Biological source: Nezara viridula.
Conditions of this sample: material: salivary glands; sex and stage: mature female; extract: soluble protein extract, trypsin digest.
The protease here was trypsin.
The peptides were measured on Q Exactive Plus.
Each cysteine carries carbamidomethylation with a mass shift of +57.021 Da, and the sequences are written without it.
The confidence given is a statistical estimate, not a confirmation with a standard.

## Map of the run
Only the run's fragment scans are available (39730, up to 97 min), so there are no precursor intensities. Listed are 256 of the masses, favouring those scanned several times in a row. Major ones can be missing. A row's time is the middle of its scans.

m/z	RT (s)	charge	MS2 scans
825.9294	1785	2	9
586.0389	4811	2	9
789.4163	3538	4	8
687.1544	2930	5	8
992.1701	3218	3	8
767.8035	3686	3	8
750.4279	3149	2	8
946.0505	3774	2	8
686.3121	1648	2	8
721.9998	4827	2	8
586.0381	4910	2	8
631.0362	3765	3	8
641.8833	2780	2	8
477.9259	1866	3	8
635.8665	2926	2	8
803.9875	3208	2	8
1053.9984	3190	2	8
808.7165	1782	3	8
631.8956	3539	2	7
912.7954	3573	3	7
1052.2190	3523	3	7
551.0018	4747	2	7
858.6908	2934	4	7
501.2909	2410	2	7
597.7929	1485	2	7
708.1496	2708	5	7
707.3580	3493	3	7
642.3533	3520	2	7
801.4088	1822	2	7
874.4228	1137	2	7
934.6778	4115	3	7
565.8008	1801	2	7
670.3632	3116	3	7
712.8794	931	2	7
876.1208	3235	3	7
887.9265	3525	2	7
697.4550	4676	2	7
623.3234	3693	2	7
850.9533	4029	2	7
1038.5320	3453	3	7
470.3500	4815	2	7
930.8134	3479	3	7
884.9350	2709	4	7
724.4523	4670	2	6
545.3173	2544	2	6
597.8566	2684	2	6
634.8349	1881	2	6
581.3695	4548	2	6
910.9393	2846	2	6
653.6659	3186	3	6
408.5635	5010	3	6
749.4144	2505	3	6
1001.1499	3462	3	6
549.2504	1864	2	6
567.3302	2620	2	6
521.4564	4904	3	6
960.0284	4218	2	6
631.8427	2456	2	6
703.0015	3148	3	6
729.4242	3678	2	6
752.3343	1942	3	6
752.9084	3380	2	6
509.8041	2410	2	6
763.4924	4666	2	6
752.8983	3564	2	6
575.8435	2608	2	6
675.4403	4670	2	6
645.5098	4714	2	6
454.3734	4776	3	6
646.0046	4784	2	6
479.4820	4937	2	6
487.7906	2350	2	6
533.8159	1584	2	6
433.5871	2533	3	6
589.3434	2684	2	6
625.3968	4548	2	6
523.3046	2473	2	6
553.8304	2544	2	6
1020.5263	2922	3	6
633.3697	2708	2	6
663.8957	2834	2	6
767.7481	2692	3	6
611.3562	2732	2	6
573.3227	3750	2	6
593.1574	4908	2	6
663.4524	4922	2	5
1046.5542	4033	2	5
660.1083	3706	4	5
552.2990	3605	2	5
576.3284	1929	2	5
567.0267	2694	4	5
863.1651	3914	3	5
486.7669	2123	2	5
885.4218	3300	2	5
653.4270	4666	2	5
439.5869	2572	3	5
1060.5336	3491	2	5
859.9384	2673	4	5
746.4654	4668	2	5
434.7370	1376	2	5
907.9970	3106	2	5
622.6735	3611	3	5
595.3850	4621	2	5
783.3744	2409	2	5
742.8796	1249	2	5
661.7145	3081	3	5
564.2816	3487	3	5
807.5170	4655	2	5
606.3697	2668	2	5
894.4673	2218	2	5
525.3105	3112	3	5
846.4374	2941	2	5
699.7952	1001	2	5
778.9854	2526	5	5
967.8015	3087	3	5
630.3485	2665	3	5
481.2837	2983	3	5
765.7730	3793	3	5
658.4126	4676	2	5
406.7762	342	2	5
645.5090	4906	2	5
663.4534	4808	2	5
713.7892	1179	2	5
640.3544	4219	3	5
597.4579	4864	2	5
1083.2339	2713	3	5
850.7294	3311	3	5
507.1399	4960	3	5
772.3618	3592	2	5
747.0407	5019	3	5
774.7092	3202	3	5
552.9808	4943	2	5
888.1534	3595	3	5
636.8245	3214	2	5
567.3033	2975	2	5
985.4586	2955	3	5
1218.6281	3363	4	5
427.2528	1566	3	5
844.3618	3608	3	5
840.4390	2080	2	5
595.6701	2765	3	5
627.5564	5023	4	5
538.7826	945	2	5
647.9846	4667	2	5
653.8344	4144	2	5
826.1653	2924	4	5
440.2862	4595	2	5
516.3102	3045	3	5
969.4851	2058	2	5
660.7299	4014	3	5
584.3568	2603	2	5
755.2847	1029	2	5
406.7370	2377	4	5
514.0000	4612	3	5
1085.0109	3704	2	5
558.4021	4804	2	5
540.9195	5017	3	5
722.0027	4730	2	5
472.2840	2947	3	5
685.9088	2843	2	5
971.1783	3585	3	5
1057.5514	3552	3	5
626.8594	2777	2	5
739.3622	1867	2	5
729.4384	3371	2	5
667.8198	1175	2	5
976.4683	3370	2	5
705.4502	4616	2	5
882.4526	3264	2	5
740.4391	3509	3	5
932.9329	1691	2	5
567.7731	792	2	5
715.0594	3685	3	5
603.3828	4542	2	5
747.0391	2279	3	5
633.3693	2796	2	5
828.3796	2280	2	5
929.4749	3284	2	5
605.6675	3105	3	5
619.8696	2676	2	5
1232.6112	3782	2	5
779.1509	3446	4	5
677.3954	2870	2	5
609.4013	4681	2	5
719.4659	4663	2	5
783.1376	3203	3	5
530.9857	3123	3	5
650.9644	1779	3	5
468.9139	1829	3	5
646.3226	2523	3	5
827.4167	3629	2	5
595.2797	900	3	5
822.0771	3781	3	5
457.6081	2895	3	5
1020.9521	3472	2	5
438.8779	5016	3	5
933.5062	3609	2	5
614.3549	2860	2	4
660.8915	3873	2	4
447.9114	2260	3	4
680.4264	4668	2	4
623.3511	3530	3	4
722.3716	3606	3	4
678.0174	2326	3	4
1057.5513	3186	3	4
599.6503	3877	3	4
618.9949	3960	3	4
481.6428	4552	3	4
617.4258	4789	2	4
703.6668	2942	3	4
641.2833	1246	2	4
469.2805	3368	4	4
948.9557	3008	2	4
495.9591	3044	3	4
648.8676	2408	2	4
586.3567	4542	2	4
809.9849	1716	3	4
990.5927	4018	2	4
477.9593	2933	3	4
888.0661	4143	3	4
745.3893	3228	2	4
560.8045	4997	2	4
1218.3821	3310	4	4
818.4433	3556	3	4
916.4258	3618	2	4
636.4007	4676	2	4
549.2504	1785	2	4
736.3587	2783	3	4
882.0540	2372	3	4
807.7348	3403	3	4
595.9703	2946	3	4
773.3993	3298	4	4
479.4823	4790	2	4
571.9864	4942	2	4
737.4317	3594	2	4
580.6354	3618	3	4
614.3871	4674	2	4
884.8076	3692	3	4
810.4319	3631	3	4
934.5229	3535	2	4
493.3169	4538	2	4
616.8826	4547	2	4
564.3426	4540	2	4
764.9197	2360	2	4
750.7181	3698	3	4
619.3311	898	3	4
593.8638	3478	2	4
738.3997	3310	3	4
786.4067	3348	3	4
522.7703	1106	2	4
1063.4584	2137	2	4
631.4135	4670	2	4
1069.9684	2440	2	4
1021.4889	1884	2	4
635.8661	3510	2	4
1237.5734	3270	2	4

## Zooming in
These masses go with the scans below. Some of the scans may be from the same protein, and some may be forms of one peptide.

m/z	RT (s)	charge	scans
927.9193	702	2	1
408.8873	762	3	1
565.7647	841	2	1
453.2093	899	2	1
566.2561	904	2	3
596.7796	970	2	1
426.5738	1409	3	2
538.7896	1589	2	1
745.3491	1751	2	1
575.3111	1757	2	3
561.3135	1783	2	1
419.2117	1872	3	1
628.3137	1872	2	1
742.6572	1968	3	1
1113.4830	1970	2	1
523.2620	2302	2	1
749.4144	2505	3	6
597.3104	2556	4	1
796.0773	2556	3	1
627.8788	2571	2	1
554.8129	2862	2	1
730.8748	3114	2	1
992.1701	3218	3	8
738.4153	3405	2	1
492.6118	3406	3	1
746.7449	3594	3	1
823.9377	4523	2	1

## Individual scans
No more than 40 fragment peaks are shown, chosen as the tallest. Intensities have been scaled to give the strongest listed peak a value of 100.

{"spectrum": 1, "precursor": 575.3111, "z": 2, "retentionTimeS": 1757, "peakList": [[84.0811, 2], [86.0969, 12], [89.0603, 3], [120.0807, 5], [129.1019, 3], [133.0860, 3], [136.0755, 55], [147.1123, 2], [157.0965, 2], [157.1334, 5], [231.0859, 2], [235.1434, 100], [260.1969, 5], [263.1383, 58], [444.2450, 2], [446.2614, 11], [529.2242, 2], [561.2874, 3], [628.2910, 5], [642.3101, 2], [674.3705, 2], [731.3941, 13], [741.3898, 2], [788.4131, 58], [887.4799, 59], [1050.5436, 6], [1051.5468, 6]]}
Ion assignments:
147.1123  y1
260.1969  y2
446.2614  y4
561.2874  y5
674.3705  y6
731.3941  y7
788.4131  y8
887.4799  y9
444.2450  y9++
1050.5436  y10
263.1383  b2
129.1019  y1-H2O
235.1434  a2
157.0965  internal VG
84.0811  K-NH3 immonium
86.0969  L/I immonium
136.0755  Y immonium
1051.5468  y10 iso1
Candidate: VYVGGLDGEIK
Confidence: 99%

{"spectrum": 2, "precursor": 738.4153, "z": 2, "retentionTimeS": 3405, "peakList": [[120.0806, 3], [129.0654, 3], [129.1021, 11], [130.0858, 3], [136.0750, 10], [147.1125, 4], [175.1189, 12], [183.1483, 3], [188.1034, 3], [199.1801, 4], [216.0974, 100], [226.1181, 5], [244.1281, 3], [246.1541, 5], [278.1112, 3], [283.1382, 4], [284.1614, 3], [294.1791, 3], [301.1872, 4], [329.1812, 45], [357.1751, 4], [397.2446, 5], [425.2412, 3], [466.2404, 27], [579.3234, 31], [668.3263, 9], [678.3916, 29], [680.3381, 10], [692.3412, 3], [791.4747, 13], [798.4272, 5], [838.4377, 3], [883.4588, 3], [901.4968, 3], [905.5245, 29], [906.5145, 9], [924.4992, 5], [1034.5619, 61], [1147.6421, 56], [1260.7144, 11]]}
Ion assignments:
175.1189  y1
246.1541  y2
466.2404  y4
579.3234  y5
678.3916  y6
791.4747  y7
905.5245  y8
1034.5619  y9
1147.6421  y10
216.0974  b2
329.1812  b3
798.4272  b7
425.2412  b4-NH3
668.3263  b6-NH3
188.1034  a2
301.1872  a3
357.1751  internal IEN
136.0750  Y immonium
Candidate: TNIIENLVLGYAR
Confidence: 99%

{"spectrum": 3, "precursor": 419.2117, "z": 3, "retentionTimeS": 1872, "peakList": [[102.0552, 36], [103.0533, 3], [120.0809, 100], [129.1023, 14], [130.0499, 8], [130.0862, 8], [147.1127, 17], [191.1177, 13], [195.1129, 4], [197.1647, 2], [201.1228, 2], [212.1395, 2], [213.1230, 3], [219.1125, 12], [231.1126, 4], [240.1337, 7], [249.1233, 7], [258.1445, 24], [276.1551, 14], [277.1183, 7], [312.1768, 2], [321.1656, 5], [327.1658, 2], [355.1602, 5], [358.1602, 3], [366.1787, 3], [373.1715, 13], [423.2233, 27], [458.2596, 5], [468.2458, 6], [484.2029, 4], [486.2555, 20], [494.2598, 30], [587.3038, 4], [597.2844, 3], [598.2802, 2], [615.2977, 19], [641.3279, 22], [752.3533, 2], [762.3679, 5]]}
Ion assignments:
147.1127  y1
276.1551  y2
423.2233  y3
494.2598  y4
641.3279  y5
321.1656  y5++
258.1445  b2
373.1715  b3
486.2555  b4
615.2977  b5
762.3679  b6
129.1023  y1-H2O
130.0862  y1-NH3
752.3533  y6-H2O
240.1337  b2-H2O
355.1602  b3-H2O
468.2458  b4-H2O
597.2844  b5-H2O
458.2596  a4
587.3038  a5
191.1177  internal FA-CO
219.1125  internal FA
249.1233  internal EF-CO
277.1183  internal EF
358.1602  internal EDL
366.1787  internal FAF
102.0552  E immonium
120.0809  F immonium
Candidate: KEDLEFAFEK
Confidence: 99%

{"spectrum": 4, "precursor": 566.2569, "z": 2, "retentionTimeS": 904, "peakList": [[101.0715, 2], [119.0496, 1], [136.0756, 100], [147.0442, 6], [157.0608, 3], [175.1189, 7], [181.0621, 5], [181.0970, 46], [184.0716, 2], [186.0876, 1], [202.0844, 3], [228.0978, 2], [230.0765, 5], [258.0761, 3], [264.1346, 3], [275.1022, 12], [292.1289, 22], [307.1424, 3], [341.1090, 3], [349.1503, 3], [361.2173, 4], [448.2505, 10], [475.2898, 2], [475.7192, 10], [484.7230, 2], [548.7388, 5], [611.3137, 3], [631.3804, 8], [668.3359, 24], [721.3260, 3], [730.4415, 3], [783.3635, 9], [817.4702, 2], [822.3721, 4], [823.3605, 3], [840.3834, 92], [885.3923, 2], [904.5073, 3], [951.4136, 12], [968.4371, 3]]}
Ion assignments:
175.1189  y1
361.2173  y3
448.2505  y4
611.3137  y5
668.3359  y6
783.3635  y7
840.3834  y8
968.4371  y9
484.7230  y9++
292.1289  b2
349.1503  b3
822.3721  y8-H2O
823.3605  y8-NH3
951.4136  y9-NH3
475.7192  y9-H2O++
275.1022  b2-NH3
264.1346  a2
186.0876  internal QG
230.0765  internal GN(deam)G
101.0715  Q immonium
136.0756  Y immonium
Candidate: YQGN(deam)GYSSVR
Confidence: 99%

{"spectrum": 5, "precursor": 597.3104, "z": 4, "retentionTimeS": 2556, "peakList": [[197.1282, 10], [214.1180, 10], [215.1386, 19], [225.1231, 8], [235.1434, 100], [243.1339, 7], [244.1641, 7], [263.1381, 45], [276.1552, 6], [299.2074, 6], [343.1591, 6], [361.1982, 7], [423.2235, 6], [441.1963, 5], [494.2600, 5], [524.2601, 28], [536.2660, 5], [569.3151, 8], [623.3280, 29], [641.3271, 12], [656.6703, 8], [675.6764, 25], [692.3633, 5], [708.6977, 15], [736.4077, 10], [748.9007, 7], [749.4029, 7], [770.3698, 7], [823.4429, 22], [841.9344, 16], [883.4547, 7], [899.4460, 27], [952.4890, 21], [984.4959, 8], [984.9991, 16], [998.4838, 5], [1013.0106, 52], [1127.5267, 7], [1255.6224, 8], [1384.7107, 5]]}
Against scan 3, this peptide measures about 1130.60 Da heavier. Shared peaks include scan 3's y2, y3, y4 and y5.
Ion assignments:
276.1552  y2
423.2235  y3
494.2600  y4
641.3271  y5
770.3698  y6
883.4547  y7
998.4838  y8
1127.5267  y9
1255.6224  y10
692.3633  y11++
748.9007  y12++
841.9344  y14++
899.4460  y15++
984.4959  y17++
656.6703  y17+++
1013.0106  y18++
675.6764  y18+++
708.6977  y19+++
263.1381  b2
235.1434  a2
214.1180  internal VGG
215.1386  internal EI-CO
225.1231  internal EI-H2O
243.1339  internal EI
343.1591  internal GGLD
749.4029  y12++ iso1
984.9991  y17++ iso1
Candidate: VYVGGLDGEIKKEDLEFAFEK
Confidence: 99%

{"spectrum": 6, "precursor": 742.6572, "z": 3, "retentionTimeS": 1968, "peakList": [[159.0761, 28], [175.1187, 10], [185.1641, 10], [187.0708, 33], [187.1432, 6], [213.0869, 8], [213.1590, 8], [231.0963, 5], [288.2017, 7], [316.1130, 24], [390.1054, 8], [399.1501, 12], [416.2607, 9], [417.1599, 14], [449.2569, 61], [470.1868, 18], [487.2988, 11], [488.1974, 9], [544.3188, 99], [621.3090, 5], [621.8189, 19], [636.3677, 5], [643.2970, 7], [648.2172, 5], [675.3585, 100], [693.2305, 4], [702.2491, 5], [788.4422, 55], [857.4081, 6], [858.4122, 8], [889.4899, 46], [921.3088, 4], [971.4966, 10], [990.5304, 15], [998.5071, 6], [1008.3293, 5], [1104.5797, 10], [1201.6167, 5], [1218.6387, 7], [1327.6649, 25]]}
Ion assignments:
175.1187  y1
288.2017  y2
416.2607  y3
487.2988  y4
544.3188  y5
675.3585  y6
788.4422  y7
889.4899  y8
990.5304  y9
1104.5797  y10
187.0708  b2
316.1130  b3
417.1599  b4
488.1974  b5
1008.3293  b9
399.1501  b4-H2O
470.1868  b5-H2O
159.0761  a2
213.0869  internal ET-H2O
231.0963  internal ET
390.1054  internal CDN
Candidate: DAETACDNMNNTTLMGAQLR
Confidence: 99%

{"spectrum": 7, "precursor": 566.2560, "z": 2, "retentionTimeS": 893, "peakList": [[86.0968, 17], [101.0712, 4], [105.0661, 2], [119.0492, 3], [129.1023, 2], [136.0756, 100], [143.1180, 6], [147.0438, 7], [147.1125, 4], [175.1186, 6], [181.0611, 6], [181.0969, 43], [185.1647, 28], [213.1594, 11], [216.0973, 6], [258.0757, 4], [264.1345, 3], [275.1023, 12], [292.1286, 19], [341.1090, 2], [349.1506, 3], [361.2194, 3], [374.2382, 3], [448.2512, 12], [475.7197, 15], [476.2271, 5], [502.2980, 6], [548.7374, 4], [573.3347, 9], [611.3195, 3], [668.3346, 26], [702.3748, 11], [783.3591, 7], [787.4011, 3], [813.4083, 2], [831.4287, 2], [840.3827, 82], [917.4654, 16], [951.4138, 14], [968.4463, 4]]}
Same precursor as scan 4 and at about the same time. Recurring here: scan 4's y1, y3, y4, y5, y6, y7, y8 and y9.
Ion assignments:
175.1186  y1
361.2194  y3
448.2512  y4
611.3195  y5
668.3346  y6
783.3591  y7
840.3827  y8
968.4463  y9
292.1286  b2
349.1506  b3
951.4138  y9-NH3
475.7197  y9-H2O++
275.1023  b2-NH3
264.1345  a2
101.0712  Q immonium
136.0756  Y immonium
Candidate: YQGN(deam)GYSSVR
Confidence: 99%

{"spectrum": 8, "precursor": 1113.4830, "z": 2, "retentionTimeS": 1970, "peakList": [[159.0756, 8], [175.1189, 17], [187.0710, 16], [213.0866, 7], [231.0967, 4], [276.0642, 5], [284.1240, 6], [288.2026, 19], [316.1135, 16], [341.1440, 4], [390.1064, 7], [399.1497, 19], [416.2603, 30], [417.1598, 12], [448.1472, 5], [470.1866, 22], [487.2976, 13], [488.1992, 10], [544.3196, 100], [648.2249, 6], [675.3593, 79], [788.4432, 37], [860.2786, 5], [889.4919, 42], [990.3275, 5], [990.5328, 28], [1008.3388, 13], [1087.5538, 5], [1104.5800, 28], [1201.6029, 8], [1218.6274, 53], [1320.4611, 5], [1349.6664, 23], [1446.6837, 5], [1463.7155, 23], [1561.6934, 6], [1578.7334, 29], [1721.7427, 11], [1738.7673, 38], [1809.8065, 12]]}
The same neutral mass as scan 6, at another charge and at about the same time. Shared peaks include scan 6's y3, y4, y5, y6, y7, y8, y9 and y10.
Ion assignments:
175.1189  y1
288.2026  y2
416.2603  y3
487.2976  y4
544.3196  y5
675.3593  y6
788.4432  y7
889.4919  y8
990.5328  y9
1104.5800  y10
1218.6274  y11
1349.6664  y12
1463.7155  y13
1578.7334  y14
1738.7673  y15
1809.8065  y16
187.0710  b2
316.1135  b3
417.1598  b4
488.1992  b5
648.2249  b6
1008.3388  b9
1087.5538  y10-NH3
1201.6029  y11-NH3
1446.6837  y13-NH3
1721.7427  y15-NH3
399.1497  b4-H2O
470.1866  b5-H2O
860.2786  b8-NH3
990.3275  b9-H2O
159.0756  a2
213.0866  internal ET-H2O
231.0967  internal ET
276.0642  internal CD
390.1064  internal CDN
448.1472  internal TACD
Candidate: DAETACDNMNNTTLMGAQLR
Confidence: 99%

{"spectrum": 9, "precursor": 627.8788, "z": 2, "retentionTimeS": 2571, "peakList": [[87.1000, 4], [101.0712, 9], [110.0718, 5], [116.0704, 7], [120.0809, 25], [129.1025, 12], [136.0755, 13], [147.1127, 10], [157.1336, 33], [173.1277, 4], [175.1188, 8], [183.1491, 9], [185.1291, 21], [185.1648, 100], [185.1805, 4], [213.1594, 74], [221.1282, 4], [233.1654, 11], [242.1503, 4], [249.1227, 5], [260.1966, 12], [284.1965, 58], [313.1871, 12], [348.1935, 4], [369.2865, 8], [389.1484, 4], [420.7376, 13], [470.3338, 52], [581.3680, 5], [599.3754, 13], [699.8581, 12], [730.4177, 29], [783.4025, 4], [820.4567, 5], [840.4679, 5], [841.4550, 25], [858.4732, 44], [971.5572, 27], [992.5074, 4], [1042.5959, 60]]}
Ion assignments:
147.1127  y1
260.1966  y2
470.3338  y4
599.3754  y5
730.4177  y6
858.4732  y7
971.5572  y8
1042.5959  y9
213.1594  b2
284.1965  b3
129.1025  y1-H2O
581.3680  y5-H2O
840.4679  y7-H2O
841.4550  y7-NH3
420.7376  y7-H2O++
185.1648  a2
157.1336  internal IA-CO
185.1291  internal IA
242.1503  internal IQ
313.1871  internal AIQ
389.1484  internal QME
101.0712  Q immonium
Candidate: VIAIQMEPILK
Confidence: 99%

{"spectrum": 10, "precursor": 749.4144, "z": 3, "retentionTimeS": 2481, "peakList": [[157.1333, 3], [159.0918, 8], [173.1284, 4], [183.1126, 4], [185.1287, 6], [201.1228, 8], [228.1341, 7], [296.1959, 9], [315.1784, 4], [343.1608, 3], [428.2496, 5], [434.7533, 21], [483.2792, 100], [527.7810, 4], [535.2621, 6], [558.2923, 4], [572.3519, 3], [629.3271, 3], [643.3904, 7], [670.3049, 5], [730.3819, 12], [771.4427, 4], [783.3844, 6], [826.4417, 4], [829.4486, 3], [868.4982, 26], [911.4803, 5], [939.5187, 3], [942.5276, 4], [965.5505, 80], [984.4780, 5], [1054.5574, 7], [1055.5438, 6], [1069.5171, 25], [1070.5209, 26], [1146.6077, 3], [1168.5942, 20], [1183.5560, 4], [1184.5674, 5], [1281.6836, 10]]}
Ion assignments: -
Candidate: unassigned

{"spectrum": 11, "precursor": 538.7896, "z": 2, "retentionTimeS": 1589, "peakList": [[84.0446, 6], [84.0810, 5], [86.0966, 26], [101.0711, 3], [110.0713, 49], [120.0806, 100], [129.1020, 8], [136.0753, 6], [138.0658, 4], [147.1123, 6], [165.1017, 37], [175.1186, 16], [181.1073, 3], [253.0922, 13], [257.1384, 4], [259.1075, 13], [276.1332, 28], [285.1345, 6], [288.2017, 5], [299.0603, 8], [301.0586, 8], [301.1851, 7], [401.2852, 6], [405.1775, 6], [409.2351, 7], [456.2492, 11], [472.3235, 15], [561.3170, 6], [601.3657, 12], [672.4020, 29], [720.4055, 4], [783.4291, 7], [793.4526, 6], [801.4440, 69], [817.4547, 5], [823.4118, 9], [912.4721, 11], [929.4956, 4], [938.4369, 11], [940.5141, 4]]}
Ion assignments:
175.1186  y1
288.2017  y2
401.2852  y3
472.3235  y4
601.3657  y5
301.1851  y5++
672.4020  y6
801.4440  y7
929.4956  y8
276.1332  b2
405.1775  b3
783.4291  y7-H2O
912.4721  y8-NH3
456.2492  y8-H2O++
259.1075  b2-NH3
84.0446  E-H2O immonium
86.0966  L/I immonium
101.0711  Q immonium
120.0806  F immonium
Candidate: FQEAEAIIR
Confidence: 99%

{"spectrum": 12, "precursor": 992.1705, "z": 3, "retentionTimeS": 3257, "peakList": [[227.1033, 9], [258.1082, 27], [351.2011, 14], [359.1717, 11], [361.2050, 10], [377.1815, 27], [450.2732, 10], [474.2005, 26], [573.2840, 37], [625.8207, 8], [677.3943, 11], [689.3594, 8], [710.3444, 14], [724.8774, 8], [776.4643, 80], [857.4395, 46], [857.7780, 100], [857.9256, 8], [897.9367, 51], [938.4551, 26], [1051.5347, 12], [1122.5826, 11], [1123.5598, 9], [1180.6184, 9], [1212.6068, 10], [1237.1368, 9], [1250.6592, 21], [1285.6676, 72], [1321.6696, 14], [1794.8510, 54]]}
Ion assignments: -
Candidate: unassigned

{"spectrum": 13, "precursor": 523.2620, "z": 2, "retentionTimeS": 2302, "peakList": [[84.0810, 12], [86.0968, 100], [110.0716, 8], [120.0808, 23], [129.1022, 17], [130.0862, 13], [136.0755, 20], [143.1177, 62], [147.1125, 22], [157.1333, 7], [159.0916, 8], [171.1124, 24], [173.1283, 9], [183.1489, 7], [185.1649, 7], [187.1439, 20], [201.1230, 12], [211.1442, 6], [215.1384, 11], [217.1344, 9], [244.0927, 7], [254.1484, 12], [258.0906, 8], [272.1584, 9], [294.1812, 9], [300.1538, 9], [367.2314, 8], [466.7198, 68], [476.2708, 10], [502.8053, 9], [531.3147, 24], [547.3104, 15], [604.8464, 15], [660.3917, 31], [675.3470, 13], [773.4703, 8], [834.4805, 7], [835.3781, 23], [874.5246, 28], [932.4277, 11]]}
Ion assignments:
147.1125  y1
294.1812  y2
675.3470  y5
835.3781  y6
932.4277  y7
466.7198  y7++
211.1442  b2
129.1022  y1-H2O
130.0862  y1-NH3
183.1489  a2
258.0906  internal PC
84.0810  K-NH3 immonium
86.0968  L/I immonium
120.0808  F immonium
136.0755  Y immonium
Candidate: LPCAFYFK
Confidence: 99%

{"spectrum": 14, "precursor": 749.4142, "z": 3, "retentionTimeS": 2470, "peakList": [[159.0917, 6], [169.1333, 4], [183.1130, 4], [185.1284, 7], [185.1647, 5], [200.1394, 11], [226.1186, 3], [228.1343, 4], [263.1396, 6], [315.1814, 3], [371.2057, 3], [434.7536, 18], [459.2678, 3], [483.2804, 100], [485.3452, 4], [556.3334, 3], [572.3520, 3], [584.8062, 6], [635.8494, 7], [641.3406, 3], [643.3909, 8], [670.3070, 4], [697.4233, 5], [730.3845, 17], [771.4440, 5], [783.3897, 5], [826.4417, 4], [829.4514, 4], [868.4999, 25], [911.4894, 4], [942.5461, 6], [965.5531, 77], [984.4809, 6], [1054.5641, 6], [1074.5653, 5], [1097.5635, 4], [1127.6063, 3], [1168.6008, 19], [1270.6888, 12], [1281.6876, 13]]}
Ion assignments: -
Candidate: not identified

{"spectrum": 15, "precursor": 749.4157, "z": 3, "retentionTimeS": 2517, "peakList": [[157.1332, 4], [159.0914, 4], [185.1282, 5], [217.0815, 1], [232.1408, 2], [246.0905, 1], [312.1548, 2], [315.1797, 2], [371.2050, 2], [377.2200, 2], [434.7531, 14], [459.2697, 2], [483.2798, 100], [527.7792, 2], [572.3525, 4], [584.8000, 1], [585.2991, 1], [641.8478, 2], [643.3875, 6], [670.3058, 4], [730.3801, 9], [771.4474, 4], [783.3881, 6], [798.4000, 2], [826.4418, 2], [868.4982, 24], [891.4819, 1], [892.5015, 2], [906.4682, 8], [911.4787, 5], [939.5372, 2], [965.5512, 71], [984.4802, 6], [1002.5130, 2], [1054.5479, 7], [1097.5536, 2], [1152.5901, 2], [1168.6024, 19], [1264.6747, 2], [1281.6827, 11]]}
Ion assignments: -
Candidate: not identified

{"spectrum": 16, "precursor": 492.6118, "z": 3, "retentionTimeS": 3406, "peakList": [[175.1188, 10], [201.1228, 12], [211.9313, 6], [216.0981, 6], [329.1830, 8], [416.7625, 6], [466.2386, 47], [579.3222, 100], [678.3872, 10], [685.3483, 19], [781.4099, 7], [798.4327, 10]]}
The same neutral mass as scan 2, in a different charge state and at about the same time. The peaks in common include scan 2's b2, b3, b7, y1, y4, y5 and y6.
Ion assignments:
175.1188  y1
466.2386  y4
579.3222  y5
678.3872  y6
216.0981  b2
329.1830  b3
685.3483  b6
798.4327  b7
781.4099  b7-NH3
Candidate: TNIIENLVLGYAR
Confidence: 99%

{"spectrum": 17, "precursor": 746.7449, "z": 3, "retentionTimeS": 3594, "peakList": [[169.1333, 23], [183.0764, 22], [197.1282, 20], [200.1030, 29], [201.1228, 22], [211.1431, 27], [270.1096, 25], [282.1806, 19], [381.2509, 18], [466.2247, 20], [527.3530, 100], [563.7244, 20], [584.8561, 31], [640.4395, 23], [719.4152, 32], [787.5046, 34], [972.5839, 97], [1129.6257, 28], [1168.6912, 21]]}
Ion assignments:
527.3530  y5
640.4395  y6
787.5046  y7
972.5839  y9
584.8561  y11++
169.1333  internal PV-CO
197.1282  internal PV
211.1431  internal IP
270.1096  internal GPD
282.1806  internal PIA
381.2509  internal PIAV
466.2247  internal PDPVG
Candidate: LNDTLMLGPDPVGQFIPIAVK
Confidence: 90%

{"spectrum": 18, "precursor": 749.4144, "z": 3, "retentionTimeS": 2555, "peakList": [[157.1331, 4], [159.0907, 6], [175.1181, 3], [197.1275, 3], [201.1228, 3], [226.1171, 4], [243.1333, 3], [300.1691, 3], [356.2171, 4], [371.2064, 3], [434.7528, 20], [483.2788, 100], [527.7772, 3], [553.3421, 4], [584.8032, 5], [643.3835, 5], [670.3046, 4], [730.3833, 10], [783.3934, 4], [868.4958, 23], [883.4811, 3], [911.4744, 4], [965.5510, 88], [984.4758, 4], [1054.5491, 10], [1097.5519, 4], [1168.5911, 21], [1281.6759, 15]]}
Ion assignments: -
Candidate: unknown

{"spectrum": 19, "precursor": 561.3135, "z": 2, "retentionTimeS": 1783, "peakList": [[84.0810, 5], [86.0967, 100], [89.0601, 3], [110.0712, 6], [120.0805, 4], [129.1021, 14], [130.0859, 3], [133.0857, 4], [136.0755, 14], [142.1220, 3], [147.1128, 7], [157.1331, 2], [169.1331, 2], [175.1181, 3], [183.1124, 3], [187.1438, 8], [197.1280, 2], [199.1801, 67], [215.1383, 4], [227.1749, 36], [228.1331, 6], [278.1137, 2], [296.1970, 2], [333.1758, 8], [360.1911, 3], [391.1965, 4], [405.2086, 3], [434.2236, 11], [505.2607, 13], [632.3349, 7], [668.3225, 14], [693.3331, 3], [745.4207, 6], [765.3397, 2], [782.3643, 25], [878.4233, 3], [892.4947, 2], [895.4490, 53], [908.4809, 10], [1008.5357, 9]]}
Ion assignments:
147.1128  y1
333.1758  y3
434.2236  y4
505.2607  y5
668.3225  y6
782.3643  y7
895.4490  y8
1008.5357  y9
227.1749  b2
129.1021  y1-H2O
130.0859  y1-NH3
765.3397  y7-NH3
878.4233  y8-NH3
199.1801  a2
228.1331  internal LN
278.1137  internal NY
391.1965  internal LNY
84.0810  K-NH3 immonium
86.0967  L/I immonium
136.0755  Y immonium
Candidate: LLLNYATGEK
Confidence: 99%

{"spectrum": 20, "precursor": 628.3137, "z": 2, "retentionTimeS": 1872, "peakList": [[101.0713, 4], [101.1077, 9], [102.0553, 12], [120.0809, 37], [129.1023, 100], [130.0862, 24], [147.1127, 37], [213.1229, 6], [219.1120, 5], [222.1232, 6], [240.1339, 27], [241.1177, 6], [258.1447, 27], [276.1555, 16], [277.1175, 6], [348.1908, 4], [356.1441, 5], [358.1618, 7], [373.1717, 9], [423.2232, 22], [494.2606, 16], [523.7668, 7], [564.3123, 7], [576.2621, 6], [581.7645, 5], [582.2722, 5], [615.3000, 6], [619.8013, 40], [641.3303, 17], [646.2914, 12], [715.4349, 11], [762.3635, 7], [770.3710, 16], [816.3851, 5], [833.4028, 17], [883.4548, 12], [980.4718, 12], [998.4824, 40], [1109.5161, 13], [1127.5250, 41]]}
Same neutral mass as scan 3, at another charge and at about the same time. Recurring here: scan 3's b3, b5, b6, y1, y2, y3, y4 and y5.
Ion assignments:
147.1127  y1
276.1555  y2
423.2232  y3
494.2606  y4
641.3303  y5
770.3710  y6
883.4548  y7
998.4824  y8
1127.5250  y9
258.1447  b2
373.1717  b3
615.3000  b5
762.3635  b6
833.4028  b7
980.4718  b8
1109.5161  b9
129.1023  y1-H2O
130.0862  y1-NH3
240.1339  b2-H2O
241.1177  b2-NH3
356.1441  b3-NH3
101.1077  a1
619.8013  parent-NH3++
219.1120  internal FA
277.1175  internal EF
358.1618  internal EDL
102.0553  E immonium
120.0809  F immonium
Candidate: KEDLEFAFEK
Confidence: 99%

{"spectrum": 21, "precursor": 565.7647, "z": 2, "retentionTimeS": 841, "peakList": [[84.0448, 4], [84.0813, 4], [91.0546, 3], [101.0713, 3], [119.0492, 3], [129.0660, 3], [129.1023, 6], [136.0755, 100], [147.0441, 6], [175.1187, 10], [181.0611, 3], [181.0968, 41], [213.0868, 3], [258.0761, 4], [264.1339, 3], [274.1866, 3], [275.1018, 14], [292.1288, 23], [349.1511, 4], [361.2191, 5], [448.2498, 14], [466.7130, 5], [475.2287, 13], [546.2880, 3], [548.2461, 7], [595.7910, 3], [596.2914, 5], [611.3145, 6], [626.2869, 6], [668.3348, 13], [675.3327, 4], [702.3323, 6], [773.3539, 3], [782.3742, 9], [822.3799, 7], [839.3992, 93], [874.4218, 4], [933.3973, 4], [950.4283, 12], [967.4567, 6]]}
Relative to scan 7, the neutral mass is about 0.98 Da lighter. The peaks in common include that scan's b2, b3, y1, y3, y4, y5 and y6. Moved by the same mass: that scan's y7 to 782.3742, y8 to 839.3992, y9 to 967.4567.
Ion assignments:
175.1187  y1
274.1866  y2
361.2191  y3
448.2498  y4
611.3145  y5
668.3348  y6
782.3742  y7
839.3992  y8
967.4567  y9
292.1288  b2
349.1511  b3
822.3799  y8-NH3
950.4283  y9-NH3
475.2287  y9-H2O++
275.1018  b2-NH3
264.1339  a2
84.0448  Q-NH3 immonium
101.0713  Q immonium
136.0755  Y immonium
Candidate: YQGNGYSSVR
Confidence: 99%

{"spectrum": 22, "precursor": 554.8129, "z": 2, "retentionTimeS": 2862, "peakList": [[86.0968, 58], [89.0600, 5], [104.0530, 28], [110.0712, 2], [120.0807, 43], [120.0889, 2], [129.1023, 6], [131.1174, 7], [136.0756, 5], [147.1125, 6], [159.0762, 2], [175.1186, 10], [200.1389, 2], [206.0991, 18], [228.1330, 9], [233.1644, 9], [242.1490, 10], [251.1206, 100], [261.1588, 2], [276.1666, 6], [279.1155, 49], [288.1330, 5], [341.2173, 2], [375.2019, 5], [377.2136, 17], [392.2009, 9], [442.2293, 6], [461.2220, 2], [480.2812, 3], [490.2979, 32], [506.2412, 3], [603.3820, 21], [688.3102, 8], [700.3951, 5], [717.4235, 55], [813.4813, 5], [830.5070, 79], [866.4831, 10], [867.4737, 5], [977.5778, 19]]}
Ion assignments:
175.1186  y1
276.1666  y2
377.2136  y3
490.2979  y4
603.3820  y5
717.4235  y6
830.5070  y7
977.5778  y8
279.1155  b2
392.2009  b3
506.2412  b4
700.3951  y6-NH3
813.4813  y7-NH3
480.2812  y8-H2O++
251.1206  a2
200.1389  internal LN-CO
228.1330  internal LN
233.1644  internal FL-CO
261.1588  internal FL
341.2173  internal LNL
375.2019  internal FLN
86.0968  L/I immonium
104.0530  M immonium
120.0807  F immonium
Candidate: MFLNLLTTR
Confidence: 99%

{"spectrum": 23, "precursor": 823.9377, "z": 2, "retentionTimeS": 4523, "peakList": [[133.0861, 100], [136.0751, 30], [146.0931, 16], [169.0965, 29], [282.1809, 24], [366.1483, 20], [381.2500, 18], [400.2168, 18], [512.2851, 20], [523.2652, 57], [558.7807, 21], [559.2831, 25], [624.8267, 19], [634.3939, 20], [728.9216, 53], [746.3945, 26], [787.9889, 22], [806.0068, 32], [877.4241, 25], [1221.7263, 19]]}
Ion assignments: -
Candidate: unidentified

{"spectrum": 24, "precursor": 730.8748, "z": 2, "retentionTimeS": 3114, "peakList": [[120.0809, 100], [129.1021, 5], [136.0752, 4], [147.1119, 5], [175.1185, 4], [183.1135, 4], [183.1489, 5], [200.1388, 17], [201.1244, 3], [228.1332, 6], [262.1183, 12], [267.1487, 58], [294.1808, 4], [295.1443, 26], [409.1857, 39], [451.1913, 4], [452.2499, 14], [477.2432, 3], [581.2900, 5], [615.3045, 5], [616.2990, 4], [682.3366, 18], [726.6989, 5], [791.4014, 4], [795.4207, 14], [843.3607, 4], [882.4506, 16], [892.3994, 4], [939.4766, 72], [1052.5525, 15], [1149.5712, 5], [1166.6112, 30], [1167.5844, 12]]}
Ion assignments:
147.1119  y1
294.1808  y2
452.2499  y4
581.2900  y5
682.3366  y6
795.4207  y7
882.4506  y8
939.4766  y9
1052.5525  y10
1166.6112  y11
295.1443  b2
409.1857  b3
129.1021  y1-H2O
1149.5712  b11-H2O
267.1487  a2
183.1135  internal SI-H2O
200.1388  internal NL-CO
201.1244  internal SI
228.1332  internal NL
262.1183  internal FN
120.0809  F immonium
Candidate: FFNLGSITESAFK
Confidence: 99%

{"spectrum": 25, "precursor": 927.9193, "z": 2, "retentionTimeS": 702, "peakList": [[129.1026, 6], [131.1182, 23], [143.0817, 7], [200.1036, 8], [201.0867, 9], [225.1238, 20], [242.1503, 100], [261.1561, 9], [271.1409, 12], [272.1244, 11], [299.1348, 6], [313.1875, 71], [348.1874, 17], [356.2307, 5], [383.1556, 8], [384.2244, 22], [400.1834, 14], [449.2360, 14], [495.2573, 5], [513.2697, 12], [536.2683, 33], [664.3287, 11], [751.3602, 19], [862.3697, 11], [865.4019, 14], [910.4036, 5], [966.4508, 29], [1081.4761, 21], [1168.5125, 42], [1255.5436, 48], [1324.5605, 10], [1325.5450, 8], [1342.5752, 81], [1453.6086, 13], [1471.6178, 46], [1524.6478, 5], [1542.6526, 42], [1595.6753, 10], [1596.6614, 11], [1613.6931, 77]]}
Ion assignments: -
Candidate: no confident match

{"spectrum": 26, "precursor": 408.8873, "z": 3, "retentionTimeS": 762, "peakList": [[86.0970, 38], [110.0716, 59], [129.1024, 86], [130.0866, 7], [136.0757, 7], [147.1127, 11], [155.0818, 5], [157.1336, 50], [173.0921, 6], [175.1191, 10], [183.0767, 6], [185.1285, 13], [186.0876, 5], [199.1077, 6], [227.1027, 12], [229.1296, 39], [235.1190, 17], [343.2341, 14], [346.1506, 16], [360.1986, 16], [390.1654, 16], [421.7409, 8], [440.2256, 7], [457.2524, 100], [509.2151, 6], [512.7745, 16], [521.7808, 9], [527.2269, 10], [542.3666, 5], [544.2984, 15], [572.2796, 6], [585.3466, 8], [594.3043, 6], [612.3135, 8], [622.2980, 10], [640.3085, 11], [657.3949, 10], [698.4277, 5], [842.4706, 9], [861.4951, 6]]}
Ion assignments:
175.1191  y1
360.1986  y3
457.2524  y4
229.1296  y4++
585.3466  y5
698.4277  y6
861.4951  y7
544.2984  y9++
235.1190  b2
527.2269  b4
640.3085  b5
440.2256  y4-NH3
346.1506  b3-H2O
509.2151  b4-H2O
622.2980  b5-H2O
612.3135  a5
155.0818  internal PG
186.0876  internal GQ
199.1077  internal PE-CO
227.1027  internal PE
390.1654  internal PEY
86.0970  L/I immonium
110.0716  H immonium
136.0757  Y immonium
Candidate: HPEYLKPGQR
Confidence: 99%

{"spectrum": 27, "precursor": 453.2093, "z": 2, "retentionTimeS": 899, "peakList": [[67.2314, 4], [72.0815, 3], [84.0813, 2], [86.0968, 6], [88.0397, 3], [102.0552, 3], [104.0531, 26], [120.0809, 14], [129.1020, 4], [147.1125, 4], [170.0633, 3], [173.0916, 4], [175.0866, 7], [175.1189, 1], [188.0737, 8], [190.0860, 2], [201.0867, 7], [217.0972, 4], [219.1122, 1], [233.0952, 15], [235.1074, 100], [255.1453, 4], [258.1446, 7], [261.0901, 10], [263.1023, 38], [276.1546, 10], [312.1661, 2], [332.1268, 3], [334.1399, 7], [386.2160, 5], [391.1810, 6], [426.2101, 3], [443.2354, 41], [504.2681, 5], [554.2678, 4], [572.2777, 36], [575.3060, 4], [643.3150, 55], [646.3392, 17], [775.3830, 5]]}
Ion assignments:
175.1189  y1
386.2160  y4
443.2354  y5
572.2777  y6
643.3150  y7
263.1023  b2
334.1399  b3
255.1453  y2-NH3
312.1661  y3-NH3
426.2101  y5-NH3
554.2678  y6-H2O
88.0397  a1
235.1074  a2
173.0916  internal AE-CO
201.0867  internal AE
219.1122  internal FA
102.0552  E immonium
120.0809  F immonium
Candidate: DFAEGGGPR
Confidence: 99%

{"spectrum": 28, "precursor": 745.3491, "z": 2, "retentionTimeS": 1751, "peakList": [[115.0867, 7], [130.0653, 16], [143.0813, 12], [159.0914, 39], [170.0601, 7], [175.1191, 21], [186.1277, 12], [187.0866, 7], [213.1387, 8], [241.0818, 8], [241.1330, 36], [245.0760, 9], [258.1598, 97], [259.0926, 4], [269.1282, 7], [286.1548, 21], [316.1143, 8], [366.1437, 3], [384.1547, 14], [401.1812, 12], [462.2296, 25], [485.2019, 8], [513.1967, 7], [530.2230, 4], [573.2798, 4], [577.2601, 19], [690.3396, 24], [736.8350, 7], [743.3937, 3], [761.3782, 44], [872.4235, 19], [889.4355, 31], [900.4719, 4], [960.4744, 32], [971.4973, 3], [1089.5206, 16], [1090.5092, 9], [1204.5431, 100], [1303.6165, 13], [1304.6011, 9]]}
Ion assignments:
175.1191  y1
462.2296  y4
577.2601  y5
690.3396  y6
761.3782  y7
889.4355  y8
960.4744  y9
1089.5206  y10
1204.5431  y11
1303.6165  y12
286.1548  b2
401.1812  b3
530.2230  b4
258.1598  a2
736.8350  parent-NH3++
245.0760  internal DE
316.1143  internal DEA
159.0914  W immonium
Candidate: WVDEAQALDTADR
Confidence: 99%

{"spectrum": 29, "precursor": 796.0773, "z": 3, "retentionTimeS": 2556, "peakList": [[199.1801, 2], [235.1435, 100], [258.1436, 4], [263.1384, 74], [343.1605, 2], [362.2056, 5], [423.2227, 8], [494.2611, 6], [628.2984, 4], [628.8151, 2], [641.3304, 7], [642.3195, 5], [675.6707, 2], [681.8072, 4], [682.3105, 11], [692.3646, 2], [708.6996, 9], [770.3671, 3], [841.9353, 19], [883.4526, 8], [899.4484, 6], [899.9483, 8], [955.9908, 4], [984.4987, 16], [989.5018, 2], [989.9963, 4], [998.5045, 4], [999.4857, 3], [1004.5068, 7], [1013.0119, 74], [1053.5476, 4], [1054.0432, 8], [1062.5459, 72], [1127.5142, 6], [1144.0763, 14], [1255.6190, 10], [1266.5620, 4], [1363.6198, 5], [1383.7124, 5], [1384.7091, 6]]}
Same neutral mass as scan 5, in a different charge state and at about the same time. The peaks in common include that scan's y9, y10, y11++, y14++, y15++, y17++, y18++ and y19+++.
Ion assignments:
423.2227  y3
494.2611  y4
641.3304  y5
770.3671  y6
883.4526  y7
1127.5142  y9
1255.6190  y10
1383.7124  y11
692.3646  y11++
841.9353  y14++
899.4484  y15++
955.9908  y16++
984.4987  y17++
1013.0119  y18++
1062.5459  y19++
708.6996  y19+++
1144.0763  y20++
263.1384  b2
362.2056  b3
258.1436  y2-H2O
1004.5068  y18-NH3++
1053.5476  y19-H2O++
235.1435  a2
343.1605  internal GGLD
899.9483  y15++ iso1
1054.0432  y19-H2O++ iso1
1384.7091  y11 iso1
Candidate: VYVGGLDGEIKKEDLEFAFEK
Confidence: 99%

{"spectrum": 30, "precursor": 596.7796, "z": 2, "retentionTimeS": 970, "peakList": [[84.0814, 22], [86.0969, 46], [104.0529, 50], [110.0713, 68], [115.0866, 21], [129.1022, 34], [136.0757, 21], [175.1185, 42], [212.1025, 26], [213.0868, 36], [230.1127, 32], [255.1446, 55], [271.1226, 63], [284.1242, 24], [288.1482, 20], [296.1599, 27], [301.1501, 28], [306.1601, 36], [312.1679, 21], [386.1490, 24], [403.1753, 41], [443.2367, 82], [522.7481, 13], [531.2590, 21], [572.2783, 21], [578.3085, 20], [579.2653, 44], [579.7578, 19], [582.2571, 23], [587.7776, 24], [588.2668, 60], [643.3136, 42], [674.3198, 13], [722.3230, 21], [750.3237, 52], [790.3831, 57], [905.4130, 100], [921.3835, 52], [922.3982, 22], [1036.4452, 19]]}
Compared with scan 27, the neutral mass is about 287.14 Da heavier. Shared peaks include scan 27's y1, y5, y6 and y7.
Ion assignments:
175.1185  y1
443.2367  y5
572.2783  y6
643.3136  y7
790.3831  y8
905.4130  y9
531.2590  y10++
288.1482  b2
403.1753  b3
750.3237  b6
921.3835  b9
255.1446  y2-NH3
312.1679  y3-NH3
522.7481  y10-NH3++
271.1226  b2-NH3
386.1490  b3-NH3
722.3230  a6
587.7776  parent-H2O++
588.2668  parent-NH3++
212.1025  internal GGP
104.0529  M immonium
Candidate: MRDFAEGGGPR
Confidence: 99%

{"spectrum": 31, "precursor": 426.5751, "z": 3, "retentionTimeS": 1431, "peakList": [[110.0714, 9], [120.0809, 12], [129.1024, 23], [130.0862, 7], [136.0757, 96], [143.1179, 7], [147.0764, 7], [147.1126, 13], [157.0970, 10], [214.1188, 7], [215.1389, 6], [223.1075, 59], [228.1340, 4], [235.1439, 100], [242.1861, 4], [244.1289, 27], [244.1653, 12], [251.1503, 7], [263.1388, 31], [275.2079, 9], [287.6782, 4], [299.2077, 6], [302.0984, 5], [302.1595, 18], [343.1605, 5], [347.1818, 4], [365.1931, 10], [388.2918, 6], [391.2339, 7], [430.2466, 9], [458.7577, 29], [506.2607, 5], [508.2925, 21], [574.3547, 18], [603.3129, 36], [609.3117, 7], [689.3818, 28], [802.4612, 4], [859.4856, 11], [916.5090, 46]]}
Against scan 1, the neutral mass is about 128.10 Da heavier. Shared peaks include scan 1's b2 and y1. Moved by the same mass: scan 1's y2 to 388.2918 (y3 here), y4 to 574.3547 (y5 here), y5 to 689.3818 (y6 here), y6 to 802.4612 (y7 here), y7 to 859.4856 (y8 here).
Ion assignments:
147.1126  y1
275.2079  y2
388.2918  y3
574.3547  y5
287.6782  y5++
689.3818  y6
802.4612  y7
859.4856  y8
430.2466  y8++
916.5090  y9
458.7577  y9++
508.2925  y10++
263.1388  b2
129.1024  y1-H2O
130.0862  y1-NH3
235.1439  a2
157.0970  internal VG
214.1188  internal VGG
228.1340  internal GGL
242.1861  internal IK
302.0984  internal DGE
343.1605  internal GGLD
136.0757  Y immonium
Candidate: VYVGGLDGEIKK
Confidence: 99%

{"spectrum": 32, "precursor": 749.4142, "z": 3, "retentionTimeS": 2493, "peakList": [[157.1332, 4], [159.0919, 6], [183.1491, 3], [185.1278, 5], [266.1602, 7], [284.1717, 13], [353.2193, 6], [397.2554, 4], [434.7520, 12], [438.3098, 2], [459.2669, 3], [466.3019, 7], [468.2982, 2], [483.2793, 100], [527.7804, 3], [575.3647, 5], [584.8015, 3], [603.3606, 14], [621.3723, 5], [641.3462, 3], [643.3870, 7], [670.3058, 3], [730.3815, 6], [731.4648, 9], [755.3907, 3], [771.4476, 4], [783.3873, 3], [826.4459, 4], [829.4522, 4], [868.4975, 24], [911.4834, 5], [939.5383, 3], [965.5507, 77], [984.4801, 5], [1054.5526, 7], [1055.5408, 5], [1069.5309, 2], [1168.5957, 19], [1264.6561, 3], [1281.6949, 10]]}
Ion assignments: -
Candidate: unidentified

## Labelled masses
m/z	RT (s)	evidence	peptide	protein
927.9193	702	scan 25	no label	-
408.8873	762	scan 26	HPEYLKPGQR	GTP-binding protein 1 (A0A9P0MJF3)
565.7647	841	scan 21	YQGNGYSSVR	RRM domain-containing protein (A0A9P0HT35)
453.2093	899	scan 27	DFAEGGGPR	RRM domain-containing protein (A0A9P0HT35)
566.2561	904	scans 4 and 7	YQGN(deam)GYSSVR	RRM domain-containing protein (A0A9P0HT35)
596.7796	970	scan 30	MRDFAEGGGPR	RRM domain-containing protein (A0A9P0HT35)
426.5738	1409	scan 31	VYVGGLDGEIKK	RRM domain-containing protein (A0A9P0HT35)
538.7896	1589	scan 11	FQEAEAIIR	N-alpha-acetyltransferase 15, NatA auxiliary subunit (A0A9P0EHR5)
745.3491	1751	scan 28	WVDEAQALDTADR	N-alpha-acetyltransferase 15, NatA auxiliary subunit (A0A9P0EHR5)
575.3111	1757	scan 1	VYVGGLDGEIK	RRM domain-containing protein (A0A9P0HT35)
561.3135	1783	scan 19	LLLNYATGEK	N-alpha-acetyltransferase 15, NatA auxiliary subunit (A0A9P0EHR5)
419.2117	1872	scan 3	KEDLEFAFEK	RRM domain-containing protein (A0A9P0HT35)
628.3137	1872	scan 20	KEDLEFAFEK	RRM domain-containing protein (A0A9P0HT35)
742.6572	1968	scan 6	DAETACDNMNNTTLMGAQLR	RRM domain-containing protein (A0A9P0HT35)
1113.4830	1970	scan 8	DAETACDNMNNTTLMGAQLR	RRM domain-containing protein (A0A9P0HT35)
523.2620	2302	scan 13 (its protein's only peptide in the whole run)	LPCAFYFK	Uncharacterized protein (A0A9P0MYL0) (rests on one peptide)
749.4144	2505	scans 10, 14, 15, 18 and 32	no label	-
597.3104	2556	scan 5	VYVGGLDGEIKKEDLEFAFEK	RRM domain-containing protein (A0A9P0HT35)
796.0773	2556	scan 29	VYVGGLDGEIKKEDLEFAFEK	RRM domain-containing protein (A0A9P0HT35)
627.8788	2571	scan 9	VIAIQMEPILK	N-alpha-acetyltransferase 15, NatA auxiliary subunit (A0A9P0EHR5)
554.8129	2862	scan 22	MFLNLLTTR	GTP-binding protein 1 (A0A9P0MJF3)
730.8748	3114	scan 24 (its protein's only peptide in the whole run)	FFNLGSITESAFK	Autophagy-related protein 27 (A0A9P0H8Y0) (rests on one peptide)
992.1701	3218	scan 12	no label	-
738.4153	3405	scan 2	TNIIENLVLGYAR	N-alpha-acetyltransferase 15, NatA auxiliary subunit (A0A9P0EHR5)
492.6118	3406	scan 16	TNIIENLVLGYAR	N-alpha-acetyltransferase 15, NatA auxiliary subunit (A0A9P0EHR5)
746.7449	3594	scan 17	LNDTLMLGPDPVGQFIPIAVK	GTP-binding protein 1 (A0A9P0MJF3)
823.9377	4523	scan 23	no label	-

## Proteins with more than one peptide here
- Scans 1, 3, 4, 5, 6, 7, 8, 20, 21, 27, 29, 30 and 31: 8 peptides of RRM domain-containing protein (NEZAVI_LOCUS15065, A0A9P0HT35). These scans cover residues 1-11, 18-38, 64-83 and 177-186 of its 243 residues.
- Scans 2, 9, 11, 16, 19 and 28: 5 peptides of N-alpha-acetyltransferase 15, NatA auxiliary subunit (NEZAVI_LOCUS4837, A0A9P0EHR5). These scans cover residues 239-247, 295-304, 338-350, 430-442 and 736-746 of its 873 residues.
- Scans 17, 22 and 26: 3 peptides of GTP-binding protein 1 (NEZAVI_LOCUS8733, A0A9P0MJF3). These scans cover residues 350-358, 395-415 and 519-528 of its 637 residues.